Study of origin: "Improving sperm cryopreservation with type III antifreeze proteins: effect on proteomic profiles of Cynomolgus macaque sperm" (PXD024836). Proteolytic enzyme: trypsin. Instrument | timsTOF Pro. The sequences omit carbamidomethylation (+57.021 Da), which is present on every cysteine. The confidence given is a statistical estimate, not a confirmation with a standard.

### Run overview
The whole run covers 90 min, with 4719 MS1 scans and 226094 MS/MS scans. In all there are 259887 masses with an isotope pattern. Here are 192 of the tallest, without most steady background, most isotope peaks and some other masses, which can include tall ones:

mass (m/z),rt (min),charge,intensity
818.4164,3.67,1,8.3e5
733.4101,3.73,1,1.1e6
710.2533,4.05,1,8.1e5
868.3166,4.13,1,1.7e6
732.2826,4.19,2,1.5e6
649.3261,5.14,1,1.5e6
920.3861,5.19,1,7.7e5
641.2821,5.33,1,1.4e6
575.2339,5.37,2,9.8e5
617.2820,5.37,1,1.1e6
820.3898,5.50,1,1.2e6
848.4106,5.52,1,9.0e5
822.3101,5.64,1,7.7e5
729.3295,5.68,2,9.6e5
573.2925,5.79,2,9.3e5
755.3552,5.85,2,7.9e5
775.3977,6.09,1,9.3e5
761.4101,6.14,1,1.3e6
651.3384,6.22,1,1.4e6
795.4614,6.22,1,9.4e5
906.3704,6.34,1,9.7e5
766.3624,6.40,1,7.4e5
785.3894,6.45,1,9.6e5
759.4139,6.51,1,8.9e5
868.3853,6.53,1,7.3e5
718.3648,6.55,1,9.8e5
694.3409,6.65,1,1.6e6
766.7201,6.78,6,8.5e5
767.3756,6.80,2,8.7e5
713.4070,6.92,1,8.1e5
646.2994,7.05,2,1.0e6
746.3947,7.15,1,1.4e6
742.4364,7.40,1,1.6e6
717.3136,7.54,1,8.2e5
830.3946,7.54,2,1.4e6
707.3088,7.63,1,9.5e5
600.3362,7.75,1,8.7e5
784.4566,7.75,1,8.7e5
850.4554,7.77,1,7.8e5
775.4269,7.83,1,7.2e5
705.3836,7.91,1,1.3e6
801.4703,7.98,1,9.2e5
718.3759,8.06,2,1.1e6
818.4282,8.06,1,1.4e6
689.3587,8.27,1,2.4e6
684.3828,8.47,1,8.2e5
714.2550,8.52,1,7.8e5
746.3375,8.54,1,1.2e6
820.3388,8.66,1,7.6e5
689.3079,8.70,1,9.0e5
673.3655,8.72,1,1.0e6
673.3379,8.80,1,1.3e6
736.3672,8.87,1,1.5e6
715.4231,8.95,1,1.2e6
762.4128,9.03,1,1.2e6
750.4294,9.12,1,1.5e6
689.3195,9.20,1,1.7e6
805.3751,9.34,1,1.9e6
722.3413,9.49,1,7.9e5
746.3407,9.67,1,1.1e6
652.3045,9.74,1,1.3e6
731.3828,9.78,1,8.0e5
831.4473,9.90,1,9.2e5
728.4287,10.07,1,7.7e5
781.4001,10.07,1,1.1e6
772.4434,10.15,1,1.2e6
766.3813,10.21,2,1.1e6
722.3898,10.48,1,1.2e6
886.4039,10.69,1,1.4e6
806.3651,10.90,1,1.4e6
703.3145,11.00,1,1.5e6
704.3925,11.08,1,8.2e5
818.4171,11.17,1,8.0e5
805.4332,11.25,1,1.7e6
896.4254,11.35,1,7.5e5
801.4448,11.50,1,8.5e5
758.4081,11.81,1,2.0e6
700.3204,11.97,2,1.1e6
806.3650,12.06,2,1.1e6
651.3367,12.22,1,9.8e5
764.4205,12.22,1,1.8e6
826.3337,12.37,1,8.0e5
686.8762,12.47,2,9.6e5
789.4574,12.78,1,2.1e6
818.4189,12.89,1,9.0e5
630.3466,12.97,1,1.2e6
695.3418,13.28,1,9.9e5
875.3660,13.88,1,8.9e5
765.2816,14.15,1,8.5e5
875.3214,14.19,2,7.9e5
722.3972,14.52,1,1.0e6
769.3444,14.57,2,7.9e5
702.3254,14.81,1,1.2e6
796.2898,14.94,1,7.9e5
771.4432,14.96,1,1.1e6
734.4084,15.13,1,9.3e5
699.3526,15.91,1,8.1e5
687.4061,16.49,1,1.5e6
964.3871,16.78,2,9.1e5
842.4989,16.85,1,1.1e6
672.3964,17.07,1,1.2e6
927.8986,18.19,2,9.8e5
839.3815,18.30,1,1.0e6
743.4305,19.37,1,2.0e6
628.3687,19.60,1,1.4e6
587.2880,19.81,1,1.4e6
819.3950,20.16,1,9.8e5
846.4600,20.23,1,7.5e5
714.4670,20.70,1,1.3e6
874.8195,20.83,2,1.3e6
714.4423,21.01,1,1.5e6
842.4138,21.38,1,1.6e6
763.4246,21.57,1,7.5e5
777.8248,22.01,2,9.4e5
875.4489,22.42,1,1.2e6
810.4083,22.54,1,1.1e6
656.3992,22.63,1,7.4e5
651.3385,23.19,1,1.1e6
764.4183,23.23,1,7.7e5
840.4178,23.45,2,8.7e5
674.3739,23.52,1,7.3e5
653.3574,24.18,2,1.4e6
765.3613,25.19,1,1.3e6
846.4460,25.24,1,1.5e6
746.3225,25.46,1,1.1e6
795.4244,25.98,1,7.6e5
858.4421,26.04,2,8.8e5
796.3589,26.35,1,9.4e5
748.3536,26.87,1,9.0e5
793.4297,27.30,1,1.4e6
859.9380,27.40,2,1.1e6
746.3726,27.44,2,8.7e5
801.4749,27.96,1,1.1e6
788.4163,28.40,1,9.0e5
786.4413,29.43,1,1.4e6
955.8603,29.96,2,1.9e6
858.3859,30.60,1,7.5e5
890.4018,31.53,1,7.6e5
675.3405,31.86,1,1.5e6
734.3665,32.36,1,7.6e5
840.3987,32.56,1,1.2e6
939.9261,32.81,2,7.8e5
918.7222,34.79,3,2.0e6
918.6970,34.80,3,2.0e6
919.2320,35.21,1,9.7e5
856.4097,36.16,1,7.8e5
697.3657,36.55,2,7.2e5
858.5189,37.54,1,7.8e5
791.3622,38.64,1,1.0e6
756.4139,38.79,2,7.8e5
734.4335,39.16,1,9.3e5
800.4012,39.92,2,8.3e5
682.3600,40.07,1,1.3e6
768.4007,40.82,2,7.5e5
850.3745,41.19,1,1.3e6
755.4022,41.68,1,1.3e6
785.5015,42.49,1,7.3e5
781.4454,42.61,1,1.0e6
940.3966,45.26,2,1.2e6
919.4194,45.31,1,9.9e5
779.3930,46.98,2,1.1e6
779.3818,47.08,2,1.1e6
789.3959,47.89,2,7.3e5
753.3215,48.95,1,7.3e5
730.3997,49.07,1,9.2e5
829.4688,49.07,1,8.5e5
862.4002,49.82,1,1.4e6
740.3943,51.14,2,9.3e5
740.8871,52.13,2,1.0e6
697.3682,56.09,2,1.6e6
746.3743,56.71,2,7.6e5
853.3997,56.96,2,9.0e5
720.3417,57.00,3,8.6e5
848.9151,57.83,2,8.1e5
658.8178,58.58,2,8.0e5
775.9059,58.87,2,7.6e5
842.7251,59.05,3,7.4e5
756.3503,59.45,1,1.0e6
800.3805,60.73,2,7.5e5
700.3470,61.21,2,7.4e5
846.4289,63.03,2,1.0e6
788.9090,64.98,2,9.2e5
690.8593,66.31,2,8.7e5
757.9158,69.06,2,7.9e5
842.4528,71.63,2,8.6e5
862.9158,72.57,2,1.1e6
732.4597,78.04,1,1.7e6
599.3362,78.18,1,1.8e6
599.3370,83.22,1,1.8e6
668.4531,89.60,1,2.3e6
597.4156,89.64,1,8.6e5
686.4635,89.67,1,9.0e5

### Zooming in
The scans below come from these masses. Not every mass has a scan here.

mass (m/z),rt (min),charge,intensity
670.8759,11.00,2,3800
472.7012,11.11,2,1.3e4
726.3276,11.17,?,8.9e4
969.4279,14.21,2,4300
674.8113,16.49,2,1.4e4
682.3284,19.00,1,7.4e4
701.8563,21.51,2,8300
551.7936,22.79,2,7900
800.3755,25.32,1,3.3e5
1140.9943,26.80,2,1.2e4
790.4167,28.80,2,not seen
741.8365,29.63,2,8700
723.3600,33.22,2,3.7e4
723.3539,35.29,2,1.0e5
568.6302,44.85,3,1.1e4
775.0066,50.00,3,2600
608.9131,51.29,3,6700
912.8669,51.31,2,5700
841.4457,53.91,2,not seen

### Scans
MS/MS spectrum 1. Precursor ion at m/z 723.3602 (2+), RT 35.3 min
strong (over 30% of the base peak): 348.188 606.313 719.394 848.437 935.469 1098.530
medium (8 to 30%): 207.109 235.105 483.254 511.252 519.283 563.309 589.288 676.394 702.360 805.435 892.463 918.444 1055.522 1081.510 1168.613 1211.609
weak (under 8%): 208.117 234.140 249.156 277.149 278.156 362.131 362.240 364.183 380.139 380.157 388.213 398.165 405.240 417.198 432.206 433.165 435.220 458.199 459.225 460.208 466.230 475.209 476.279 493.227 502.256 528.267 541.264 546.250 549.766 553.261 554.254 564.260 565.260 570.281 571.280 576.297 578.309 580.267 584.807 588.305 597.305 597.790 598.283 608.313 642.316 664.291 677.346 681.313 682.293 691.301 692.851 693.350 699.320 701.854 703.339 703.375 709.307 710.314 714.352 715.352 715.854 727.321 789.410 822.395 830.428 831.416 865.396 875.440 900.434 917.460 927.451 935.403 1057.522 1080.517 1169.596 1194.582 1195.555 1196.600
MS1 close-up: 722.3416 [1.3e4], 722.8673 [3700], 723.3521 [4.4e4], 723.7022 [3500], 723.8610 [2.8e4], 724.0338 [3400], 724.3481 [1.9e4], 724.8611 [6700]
ID: SFLYSELSNK(carb)SK, highly likely
Ions assigned: a2 207.109 | y2 234.140 | b2 235.105 | int. LY-28 249.156 | int. LY 277.149 | b3 348.188 | int. YSE-18 362.131 | int. LYS 364.183 | int. YSE 380.139 | y3-17 388.213 | y3 405.240 | int. SNK(carb)S 460.208 | a4 483.254 | y4-17 502.256 | b4 511.252 | y4 519.283 | y9^2 549.766 | a5 570.281 | b5-18 580.267 | y5-18 588.305 | y5-17 589.288 | y10-18^2 597.305 | b10-18^2 597.790 | b5 598.283 | y5 606.313 | b6-18 709.307 | parent-18^2 714.352 | y6 719.394 | b6 727.321 | b7-18 822.395 | y7-18 830.428 | y7-17 831.416 | y7 848.437 | y8-18 917.460 | y8-17 918.444 | y8 935.469 | y9-18 1080.517 | y9-17 1081.510 | y9 1098.530 | b10-17 1195.555 | y10 1211.609

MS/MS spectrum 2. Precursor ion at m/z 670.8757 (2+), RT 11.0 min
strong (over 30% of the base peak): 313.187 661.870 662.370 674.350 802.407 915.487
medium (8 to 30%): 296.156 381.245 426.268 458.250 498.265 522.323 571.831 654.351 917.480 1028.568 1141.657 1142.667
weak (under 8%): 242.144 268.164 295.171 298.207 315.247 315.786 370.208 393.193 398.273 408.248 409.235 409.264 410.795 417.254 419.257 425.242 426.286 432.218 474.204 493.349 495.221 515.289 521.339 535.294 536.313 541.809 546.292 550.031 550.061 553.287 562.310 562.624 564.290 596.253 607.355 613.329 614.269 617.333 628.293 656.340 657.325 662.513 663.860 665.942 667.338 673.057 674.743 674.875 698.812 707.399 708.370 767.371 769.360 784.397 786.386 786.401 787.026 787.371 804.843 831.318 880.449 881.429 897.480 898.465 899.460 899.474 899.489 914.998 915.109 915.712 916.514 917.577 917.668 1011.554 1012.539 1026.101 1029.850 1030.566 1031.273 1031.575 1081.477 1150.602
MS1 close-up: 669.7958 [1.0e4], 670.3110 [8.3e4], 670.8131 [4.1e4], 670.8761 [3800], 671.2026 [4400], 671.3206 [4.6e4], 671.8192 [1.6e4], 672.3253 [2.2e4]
ID: QALILQGAENKR, almost certain
Ions assigned: b3-18 295.171 | b3-17 296.156 | int. ALI 298.207 | b3 313.187 | int. LQGA 370.208 | y7-17^2 393.193 | a4 398.273 | b4-17 409.235 | y3 417.254 | b4 426.268 | y8^2 458.250 | b5-18 521.339 | b5-17 522.323 | y4 546.292 | y5 617.333 | y6-18 656.340 | y6-17 657.325 | parent-18^2 661.870 | parent-17^2 662.370 | y6 674.350 | b7-17 707.399 | y7-18 784.397 | y7 802.407 | y8-18 897.480 | y8-17 898.465 | y8 915.487 | y9-17 1011.554 | y9 1028.568 | y10 1141.657 | y10+i 1142.667

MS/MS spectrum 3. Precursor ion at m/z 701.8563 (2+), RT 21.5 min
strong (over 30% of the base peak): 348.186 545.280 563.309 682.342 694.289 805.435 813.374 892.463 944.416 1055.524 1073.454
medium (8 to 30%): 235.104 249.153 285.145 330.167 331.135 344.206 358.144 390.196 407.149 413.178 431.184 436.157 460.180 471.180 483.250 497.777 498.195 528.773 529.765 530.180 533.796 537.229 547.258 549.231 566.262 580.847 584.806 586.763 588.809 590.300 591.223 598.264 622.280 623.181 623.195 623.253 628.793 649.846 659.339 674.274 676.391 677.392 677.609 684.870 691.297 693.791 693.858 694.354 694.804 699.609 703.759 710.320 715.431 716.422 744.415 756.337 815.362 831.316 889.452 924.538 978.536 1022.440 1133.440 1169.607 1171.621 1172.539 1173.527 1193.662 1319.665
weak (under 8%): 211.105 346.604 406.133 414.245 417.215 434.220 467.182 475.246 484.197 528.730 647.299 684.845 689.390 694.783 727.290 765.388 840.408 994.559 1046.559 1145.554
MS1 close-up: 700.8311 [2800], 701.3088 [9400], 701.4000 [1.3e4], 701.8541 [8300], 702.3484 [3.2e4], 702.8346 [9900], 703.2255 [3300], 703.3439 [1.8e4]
Against scan 1, the neutral mass is about 43.01 Da lighter. Recurring here: scan 1's b2 and b3. Moved by the same mass: that scan's y5 to 563.309, y6 to 676.391, y7 to 805.435, y8 to 892.463, y9 to 1055.524.
ID: SFLYSELSNKSK, almost certain
Ions assigned: b2 235.104 | b3 348.186 | y5 563.309 | y10^2 584.806 | y6 676.391 | y7 805.435 | b7 840.408 | y8 892.463 | y9 1055.524

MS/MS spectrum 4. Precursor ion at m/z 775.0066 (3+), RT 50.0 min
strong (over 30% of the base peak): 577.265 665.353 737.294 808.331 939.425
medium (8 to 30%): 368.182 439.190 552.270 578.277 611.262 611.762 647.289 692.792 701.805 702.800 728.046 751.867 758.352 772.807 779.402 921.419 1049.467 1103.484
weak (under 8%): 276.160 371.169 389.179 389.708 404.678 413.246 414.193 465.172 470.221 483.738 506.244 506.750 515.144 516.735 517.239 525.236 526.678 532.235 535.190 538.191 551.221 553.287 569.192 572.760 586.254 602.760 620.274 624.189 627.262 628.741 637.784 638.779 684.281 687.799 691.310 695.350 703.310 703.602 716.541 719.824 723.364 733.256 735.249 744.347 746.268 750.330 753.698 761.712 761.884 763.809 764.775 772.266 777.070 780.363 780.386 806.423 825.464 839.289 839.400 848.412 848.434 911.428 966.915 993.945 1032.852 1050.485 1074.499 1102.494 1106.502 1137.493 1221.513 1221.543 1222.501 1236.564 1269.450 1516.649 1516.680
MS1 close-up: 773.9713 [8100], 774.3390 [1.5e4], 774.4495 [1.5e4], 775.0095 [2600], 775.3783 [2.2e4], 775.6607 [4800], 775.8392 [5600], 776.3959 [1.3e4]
ID: DSHVLLGGCYN(deam)GQIACWDTR, almost certain
Ions assigned: y2 276.160 | y6^2 404.678 | int. N(deam)GQI 414.193 | b4 439.190 | b9^2 470.221 | y8-17^2 516.735 | y8-17^2+i 517.239 | y8^2 525.236 | b5 552.270 | y4 577.265 | y10-17^2 602.760 | y10^2 611.262 | y10^2+i 611.762 | b12^2 637.784 | b6 665.353 | y11-17^2 684.281 | y11^2 692.792 | b13^2 701.805 | y5 737.294 | b14^2 758.352 | y12-18^2 763.809 | y12^2 772.807 | b8 779.402 | y6 808.331 | a9 911.428 | y7 921.419 | b9 939.425 | b17^2 966.915 | y8 1049.467 | a10 1074.499 | b10 1102.494 | y9 1106.502 | y10 1221.543

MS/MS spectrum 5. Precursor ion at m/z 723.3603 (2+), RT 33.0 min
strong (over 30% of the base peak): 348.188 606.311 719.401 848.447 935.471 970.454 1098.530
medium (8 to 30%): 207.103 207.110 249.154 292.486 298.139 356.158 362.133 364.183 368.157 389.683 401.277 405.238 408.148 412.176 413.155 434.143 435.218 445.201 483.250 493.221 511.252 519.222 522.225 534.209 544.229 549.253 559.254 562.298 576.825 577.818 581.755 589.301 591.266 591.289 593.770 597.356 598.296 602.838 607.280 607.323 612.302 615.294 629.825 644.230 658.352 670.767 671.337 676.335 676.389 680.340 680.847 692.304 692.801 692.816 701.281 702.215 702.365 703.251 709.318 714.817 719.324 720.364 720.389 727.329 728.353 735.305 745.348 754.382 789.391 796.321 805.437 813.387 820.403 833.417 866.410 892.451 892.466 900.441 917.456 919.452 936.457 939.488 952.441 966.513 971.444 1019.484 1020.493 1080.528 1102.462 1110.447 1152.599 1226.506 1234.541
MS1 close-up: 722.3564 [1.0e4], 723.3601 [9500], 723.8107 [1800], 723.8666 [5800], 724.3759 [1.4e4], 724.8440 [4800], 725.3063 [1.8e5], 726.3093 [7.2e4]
The same precursor as scan 1, but 2 min earlier. The peaks in common include scan 1's b5, b6, y3, y5, y6, y7, y8 and y9.
ID: SFLYSELSNK(carb)SK, more likely than not; else SFLYSELSNKSK(carb), less likely
The site of the modification is ambiguous.
Ions assigned (top candidate): a2 207.110 | b3 348.188 | int. LYS 364.183 | y3 405.238 | b4 511.252 | y5-17 589.301 | b5 598.296 | y5 606.311 | y11-17^2 671.337 | y6-17 702.365 | b6-18 709.318 | y6 719.401 | b6 727.329 | y7 848.447 | y8-18 917.456 | y8 935.471 | y9-18 1080.528 | y9 1098.530

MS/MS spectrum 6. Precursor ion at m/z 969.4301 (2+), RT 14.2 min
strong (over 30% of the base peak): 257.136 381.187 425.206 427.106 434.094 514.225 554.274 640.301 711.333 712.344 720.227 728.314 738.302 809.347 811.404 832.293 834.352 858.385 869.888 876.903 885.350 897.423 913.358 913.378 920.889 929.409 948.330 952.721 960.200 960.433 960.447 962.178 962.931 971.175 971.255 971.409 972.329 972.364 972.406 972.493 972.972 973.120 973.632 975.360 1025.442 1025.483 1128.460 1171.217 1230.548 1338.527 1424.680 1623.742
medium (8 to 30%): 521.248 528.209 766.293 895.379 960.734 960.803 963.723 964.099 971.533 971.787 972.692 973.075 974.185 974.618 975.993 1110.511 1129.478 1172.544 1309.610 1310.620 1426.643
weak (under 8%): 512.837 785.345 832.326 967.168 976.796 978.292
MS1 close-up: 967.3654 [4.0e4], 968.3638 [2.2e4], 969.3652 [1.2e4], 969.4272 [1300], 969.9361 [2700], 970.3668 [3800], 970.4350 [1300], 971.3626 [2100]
ID: GEQAQDHFQSVASQSYR, almost certain
Ions assigned: y3 425.206 | b5 514.225 | y5 640.301 | y6 711.333 | b7 766.293 | b8-18 895.379 | y8 897.423 | b8 913.378 | parent-18^2 960.433 | y9 1025.483 | b10 1128.460 | y10 1172.544 | y11 1309.610 | y11+i 1310.620 | y12 1424.680 | y14 1623.742

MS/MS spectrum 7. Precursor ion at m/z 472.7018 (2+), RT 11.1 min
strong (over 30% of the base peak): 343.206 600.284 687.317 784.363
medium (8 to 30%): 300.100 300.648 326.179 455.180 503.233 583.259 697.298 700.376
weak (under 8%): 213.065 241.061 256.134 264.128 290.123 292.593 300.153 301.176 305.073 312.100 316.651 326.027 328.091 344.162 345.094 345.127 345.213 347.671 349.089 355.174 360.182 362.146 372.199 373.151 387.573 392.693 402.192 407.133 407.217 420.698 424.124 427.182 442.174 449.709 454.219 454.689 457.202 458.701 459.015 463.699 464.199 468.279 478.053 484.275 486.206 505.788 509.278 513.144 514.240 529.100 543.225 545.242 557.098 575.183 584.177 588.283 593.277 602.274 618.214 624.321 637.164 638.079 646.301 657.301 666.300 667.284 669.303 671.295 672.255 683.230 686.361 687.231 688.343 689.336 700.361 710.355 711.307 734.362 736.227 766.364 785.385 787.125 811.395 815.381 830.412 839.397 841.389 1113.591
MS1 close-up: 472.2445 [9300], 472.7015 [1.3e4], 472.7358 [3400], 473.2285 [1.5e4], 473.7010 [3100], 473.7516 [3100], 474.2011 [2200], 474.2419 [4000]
ID: PCSPCPAR, about even; else CPSPCPAR, less likely
These differ by one swap of neighbours.
Ions assigned (top candidate): y5^2 300.648 | y3-17 326.179 | y3 343.206 | y6^2 344.162 | b3 345.127 | b4 442.174 | parent-18^2 463.699 | parent-17^2 464.199 | y4-17 486.206 | y4 503.233 | y5-17 583.259 | y5 600.284 | y6-18 669.303 | y6 687.317

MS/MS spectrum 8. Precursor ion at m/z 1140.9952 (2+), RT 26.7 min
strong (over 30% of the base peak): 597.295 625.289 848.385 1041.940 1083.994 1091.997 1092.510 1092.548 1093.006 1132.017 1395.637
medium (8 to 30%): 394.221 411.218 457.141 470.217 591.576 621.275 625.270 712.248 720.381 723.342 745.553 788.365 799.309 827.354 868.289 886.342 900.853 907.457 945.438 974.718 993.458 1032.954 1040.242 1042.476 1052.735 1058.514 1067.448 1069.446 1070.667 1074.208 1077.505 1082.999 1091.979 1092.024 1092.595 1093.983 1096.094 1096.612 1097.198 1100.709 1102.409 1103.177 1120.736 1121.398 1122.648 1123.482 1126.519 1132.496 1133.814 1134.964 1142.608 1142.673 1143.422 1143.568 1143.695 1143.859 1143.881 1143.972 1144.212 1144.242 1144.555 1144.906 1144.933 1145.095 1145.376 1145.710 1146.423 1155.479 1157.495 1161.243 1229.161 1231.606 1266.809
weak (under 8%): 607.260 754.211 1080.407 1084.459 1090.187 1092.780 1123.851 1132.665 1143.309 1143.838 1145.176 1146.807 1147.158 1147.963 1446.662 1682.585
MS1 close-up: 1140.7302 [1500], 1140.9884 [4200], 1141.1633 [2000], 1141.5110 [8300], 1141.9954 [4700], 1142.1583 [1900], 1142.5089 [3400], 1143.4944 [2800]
ID: ISASEHPEFQPATSS(ph)NEEIK, less likely; else ISASEHPEFQPATS(ph)SNEEIK, less likely
The site of the modification is ambiguous.
Ions assigned (top candidate): b5-18 470.217 | a6 597.295 | b6 625.289 | y7-98 788.365 | y6 799.309 | y15-98^2 848.385 | y7 886.342 | y19^2 1084.459 | parent-98^2 1092.024 | b10 1126.519 | parent-17^2 1132.496 | y10 1155.479 | b13 1395.637

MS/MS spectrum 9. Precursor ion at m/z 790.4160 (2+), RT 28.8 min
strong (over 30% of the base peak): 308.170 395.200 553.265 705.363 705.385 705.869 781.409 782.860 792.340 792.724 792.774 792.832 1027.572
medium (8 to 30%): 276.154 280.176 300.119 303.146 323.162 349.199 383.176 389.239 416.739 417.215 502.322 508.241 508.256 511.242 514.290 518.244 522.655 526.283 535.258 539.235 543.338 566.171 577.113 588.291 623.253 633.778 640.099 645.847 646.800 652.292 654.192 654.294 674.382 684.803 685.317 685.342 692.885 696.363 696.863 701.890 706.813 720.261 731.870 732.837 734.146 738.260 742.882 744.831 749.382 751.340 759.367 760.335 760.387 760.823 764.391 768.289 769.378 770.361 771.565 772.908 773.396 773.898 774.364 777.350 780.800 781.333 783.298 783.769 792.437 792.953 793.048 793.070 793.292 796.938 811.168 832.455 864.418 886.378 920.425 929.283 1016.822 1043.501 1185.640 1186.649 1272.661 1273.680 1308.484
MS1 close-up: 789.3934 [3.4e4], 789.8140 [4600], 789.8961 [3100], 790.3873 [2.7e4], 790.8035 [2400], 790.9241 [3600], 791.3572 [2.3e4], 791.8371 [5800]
ID: AVHSGTPVTNNLLEK, almost certain
Ions assigned: y2 276.154 | a3 280.176 | b3 308.170 | y3 389.239 | b4 395.200 | y4 502.322 | y9^2 514.290 | b6-18 535.258 | b6 553.265 | y13-18^2 696.363 | y13-17^2 696.863 | y13^2 705.363 | y13^2+i 705.869 | b8 749.382 | parent-18^2 781.409 | y9 1027.572 | y11 1185.640 | y11+i 1186.649 | y12 1272.661

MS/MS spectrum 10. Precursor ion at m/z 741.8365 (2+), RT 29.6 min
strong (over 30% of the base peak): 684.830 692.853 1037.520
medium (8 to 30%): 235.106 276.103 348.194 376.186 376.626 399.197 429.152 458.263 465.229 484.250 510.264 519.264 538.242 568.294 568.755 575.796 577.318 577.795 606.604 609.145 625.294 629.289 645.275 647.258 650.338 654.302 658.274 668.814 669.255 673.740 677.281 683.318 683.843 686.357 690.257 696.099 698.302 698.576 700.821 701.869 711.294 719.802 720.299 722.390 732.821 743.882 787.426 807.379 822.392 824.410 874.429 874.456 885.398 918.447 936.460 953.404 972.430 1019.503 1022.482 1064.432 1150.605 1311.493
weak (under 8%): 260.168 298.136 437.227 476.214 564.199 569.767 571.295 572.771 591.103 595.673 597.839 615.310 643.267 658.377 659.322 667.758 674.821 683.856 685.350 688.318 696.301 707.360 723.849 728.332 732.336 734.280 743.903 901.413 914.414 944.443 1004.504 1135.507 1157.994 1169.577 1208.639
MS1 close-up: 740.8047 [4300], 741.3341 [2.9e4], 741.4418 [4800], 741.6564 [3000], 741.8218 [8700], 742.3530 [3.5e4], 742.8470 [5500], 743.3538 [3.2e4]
Relative to scan 3, this peptide measures about 79.96 Da heavier. The peaks in common include scan 3's b2 and b3. Moved by the same mass: scan 3's y5 to 643.267, y7 to 885.398, y8 to 972.430, y9 to 1135.507.
ID: SFLYSELSNKS(ph)K, highly likely; else SFLYSELS(ph)NKSK, less likely
The site of the modification is ambiguous.
Ions assigned (top candidate): b2 235.106 | b3 348.194 | y4-98 458.263 | y9-98^2 519.264 | y4-18 538.242 | y10-98^2 575.796 | y5 643.267 | y6-98 658.377 | parent-98^2 692.853 | y7-98 787.426 | b7-18 822.392 | y8-98 874.456 | y7 885.398 | y8 972.430 | y9-98 1037.520 | y9 1135.507 | y10-98 1150.605 | b10 1169.577

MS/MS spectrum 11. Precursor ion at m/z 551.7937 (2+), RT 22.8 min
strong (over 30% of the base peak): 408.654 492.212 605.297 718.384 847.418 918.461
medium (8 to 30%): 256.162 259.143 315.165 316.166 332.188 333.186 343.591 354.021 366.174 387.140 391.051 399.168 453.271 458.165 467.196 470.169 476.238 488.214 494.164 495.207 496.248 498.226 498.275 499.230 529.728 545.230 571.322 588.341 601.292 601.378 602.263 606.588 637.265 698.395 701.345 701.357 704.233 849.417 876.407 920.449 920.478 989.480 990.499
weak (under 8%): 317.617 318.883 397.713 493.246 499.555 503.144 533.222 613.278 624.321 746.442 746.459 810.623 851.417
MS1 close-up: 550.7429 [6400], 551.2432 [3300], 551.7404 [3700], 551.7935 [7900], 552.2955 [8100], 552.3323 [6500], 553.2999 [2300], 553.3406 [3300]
ID: LAAEILCQGK, almost certain
Ions assigned: b3 256.162 | y3-17 315.165 | y3 332.188 | y4 492.212 | y5 605.297 | y6-17 701.357 | y6 718.384 | y7 847.418 | y8 918.461 | y9 989.480

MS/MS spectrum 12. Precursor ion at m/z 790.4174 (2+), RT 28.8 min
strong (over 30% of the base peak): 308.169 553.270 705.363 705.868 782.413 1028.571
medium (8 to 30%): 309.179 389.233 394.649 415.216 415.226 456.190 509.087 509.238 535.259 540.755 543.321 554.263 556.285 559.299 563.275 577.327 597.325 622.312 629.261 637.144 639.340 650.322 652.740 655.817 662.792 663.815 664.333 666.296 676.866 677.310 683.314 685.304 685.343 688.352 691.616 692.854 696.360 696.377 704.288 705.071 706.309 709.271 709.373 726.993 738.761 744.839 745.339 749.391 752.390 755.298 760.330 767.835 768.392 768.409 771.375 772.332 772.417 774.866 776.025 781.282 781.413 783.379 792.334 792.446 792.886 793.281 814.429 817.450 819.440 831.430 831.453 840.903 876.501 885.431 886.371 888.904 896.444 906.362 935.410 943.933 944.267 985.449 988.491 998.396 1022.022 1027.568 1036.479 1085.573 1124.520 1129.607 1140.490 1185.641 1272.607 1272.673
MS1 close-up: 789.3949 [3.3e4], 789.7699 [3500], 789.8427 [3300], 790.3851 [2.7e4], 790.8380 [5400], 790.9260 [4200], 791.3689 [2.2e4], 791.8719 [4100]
Same precursor as scan 9 and at about the same time. The peaks in common include scan 9's b3, b6, b8, y3, y9, y11, y12 and y13^2.
ID: AVHSGTPVTNNLLEK, almost certain
Ions assigned: b3 308.169 | y3 389.233 | b6-18 535.259 | b6 553.270 | int. PVTNNL 639.340 | b7 650.322 | y13-18^2 696.360 | y13^2 705.363 | b8 749.391 | parent-18^2 781.413 | y7-17 814.429 | y7 831.453 | y9 1027.568 | y11 1185.641 | y12 1272.673

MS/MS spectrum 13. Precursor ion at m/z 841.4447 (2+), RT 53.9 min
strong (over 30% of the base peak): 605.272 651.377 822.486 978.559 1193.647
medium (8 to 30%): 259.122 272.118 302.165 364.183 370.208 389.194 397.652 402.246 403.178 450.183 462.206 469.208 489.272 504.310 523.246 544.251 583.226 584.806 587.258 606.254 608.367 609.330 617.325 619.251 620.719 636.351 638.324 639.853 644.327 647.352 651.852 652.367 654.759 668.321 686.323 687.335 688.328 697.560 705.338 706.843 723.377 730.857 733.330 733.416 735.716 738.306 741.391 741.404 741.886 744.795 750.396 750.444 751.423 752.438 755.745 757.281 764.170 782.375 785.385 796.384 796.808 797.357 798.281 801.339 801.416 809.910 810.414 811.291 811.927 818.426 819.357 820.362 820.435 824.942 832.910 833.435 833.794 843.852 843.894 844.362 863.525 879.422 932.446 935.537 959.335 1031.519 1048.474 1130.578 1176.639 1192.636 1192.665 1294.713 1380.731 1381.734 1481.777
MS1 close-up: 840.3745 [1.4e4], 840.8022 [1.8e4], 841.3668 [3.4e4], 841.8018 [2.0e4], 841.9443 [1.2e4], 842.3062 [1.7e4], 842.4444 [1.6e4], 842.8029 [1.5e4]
ID: TVTSTDVDIVFSK(carb)VK, more likely than not; else TVTSTDVDIVFSKVK(carb), less likely
The site of the modification is ambiguous.
Ions assigned (top candidate): b3 302.165 | b4 389.194 | int. STDV 403.178 | y4 504.310 | b6-18 587.258 | b6 605.272 | y11^2 647.352 | y5 651.377 | b7-18 686.323 | y6-17 733.416 | y13^2 741.391 | y13^2+i 741.886 | y6 750.444 | b8 819.357 | b8+i 820.362 | y7 863.525 | b9 932.446 | y8 978.559 | b10 1031.519 | y10 1192.665 | y12 1380.731 | y12+i 1381.734 | y13 1481.777

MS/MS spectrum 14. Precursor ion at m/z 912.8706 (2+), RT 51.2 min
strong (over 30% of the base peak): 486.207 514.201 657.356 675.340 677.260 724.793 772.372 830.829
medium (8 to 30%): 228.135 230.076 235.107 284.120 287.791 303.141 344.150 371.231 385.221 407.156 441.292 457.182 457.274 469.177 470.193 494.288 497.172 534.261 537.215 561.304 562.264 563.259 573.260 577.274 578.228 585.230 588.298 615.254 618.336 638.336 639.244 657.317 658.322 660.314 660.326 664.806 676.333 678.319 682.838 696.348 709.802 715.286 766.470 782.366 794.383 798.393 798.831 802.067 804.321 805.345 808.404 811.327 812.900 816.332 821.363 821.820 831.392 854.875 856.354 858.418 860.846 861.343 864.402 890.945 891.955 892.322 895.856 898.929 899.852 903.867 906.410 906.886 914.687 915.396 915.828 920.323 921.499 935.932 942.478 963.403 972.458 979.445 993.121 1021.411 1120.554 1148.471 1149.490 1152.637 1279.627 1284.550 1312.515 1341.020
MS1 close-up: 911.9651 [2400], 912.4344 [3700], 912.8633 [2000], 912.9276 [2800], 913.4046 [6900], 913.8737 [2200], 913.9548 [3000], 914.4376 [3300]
ID: DNFHYWASPEGSMHF, almost certain
Ions assigned: b2 230.076 | y2 303.141 | a4 486.207 | b4-17 497.172 | b4 514.201 | y5 578.228 | b10-18^2 615.254 | b5 677.260 | y12^2 724.793 | y7 804.321 | b14-17^2 821.820 | parent-18^2 903.867 | b8 1021.411 | y10 1148.471

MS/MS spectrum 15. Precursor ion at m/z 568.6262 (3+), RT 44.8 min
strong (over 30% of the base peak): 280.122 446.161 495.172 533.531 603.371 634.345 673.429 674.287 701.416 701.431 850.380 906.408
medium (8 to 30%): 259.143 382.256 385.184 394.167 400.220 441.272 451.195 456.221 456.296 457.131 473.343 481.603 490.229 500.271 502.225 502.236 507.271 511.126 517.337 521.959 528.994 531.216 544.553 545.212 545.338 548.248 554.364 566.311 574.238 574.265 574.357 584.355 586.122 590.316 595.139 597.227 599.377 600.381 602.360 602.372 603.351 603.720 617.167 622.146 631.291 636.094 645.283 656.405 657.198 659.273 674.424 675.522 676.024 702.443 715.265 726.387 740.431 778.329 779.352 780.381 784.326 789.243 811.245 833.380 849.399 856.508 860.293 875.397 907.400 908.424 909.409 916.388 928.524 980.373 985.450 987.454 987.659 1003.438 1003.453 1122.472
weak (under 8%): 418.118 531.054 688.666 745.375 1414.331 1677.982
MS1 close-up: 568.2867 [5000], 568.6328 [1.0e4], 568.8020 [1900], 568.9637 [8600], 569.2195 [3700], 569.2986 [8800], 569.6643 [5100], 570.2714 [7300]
ID: KGVLFGVPGAFT(-h2o)PGCSK, highly likely
Ions assigned: y4 451.195 | y10^2 502.236 | y5-17 531.216 | b5 545.338 | y5 548.248 | b6-18 584.355 | b6 602.360 | y6 631.291 | b7 701.431 | y8 849.399 | y9 906.408 | y10-18 985.450 | y10 1003.453

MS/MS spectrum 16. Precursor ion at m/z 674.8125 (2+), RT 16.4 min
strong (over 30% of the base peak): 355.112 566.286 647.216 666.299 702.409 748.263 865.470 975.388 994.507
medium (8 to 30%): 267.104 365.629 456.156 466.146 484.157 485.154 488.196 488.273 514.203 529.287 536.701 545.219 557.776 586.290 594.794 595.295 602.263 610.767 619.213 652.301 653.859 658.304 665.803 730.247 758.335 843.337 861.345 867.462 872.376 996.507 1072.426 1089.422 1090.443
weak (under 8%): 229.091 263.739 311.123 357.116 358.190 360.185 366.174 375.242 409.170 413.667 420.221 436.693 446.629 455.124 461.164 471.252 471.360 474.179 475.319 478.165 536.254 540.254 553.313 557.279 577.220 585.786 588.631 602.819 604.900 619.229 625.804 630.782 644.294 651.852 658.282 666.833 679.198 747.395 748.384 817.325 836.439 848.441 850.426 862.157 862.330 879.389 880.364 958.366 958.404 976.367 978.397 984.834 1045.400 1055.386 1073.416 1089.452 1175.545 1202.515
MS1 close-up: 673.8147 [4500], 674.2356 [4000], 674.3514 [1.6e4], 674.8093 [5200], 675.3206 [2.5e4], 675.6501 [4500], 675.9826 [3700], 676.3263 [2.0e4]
ID: CGHEYTINNLK, almost certain
Ions assigned: int. NN 229.091 | int. HE 267.104 | b3 355.112 | b6-18^2 365.629 | b4-18 466.146 | y4-17 471.252 | b4 484.157 | b8^2 488.196 | y4 488.273 | b9-17^2 536.701 | b9^2 545.219 | y9-18^2 557.279 | y9-17^2 557.776 | y9^2 566.286 | y10-18^2 585.786 | y10-17^2 586.290 | y10^2 594.794 | b5 647.216 | parent-18^2 665.803 | parent-17^2 666.299 | y6 702.409 | b6-18 730.247 | b6 748.263 | b7-18 843.337 | y7-17 848.441 | b7 861.345 | y7 865.470 | b8-17 958.366 | b8 975.388 | y8 994.507 | b9 1089.422 | b10 1202.515

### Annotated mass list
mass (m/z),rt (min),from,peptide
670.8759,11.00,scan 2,QALILQGAENKR
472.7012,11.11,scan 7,PCSPCPAR (uncertain)
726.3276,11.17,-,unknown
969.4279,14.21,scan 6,GEQAQDHFQSVASQSYR
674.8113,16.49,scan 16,CGHEYTINNLK
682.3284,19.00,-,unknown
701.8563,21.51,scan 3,SFLYSELSNKSK
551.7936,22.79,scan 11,LAAEILCQGK
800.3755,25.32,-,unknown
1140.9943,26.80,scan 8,ISASEHPEFQPATSS(ph)NEEIK (only a guess)
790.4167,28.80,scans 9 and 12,AVHSGTPVTNNLLEK
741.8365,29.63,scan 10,SFLYSELSNKS(ph)K (site uncertain)
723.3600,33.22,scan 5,SFLYSELSNK(carb)SK (site uncertain)
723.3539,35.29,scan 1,SFLYSELSNK(carb)SK
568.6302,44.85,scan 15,KGVLFGVPGAFT(-h2o)PGCSK
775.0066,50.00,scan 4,DSHVLLGGCYN(deam)GQIACWDTR
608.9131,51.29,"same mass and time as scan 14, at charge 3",DNFHYWASPEGSMHF
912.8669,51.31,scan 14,DNFHYWASPEGSMHF
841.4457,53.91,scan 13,TVTSTDVDIVFSK(carb)VK (site uncertain)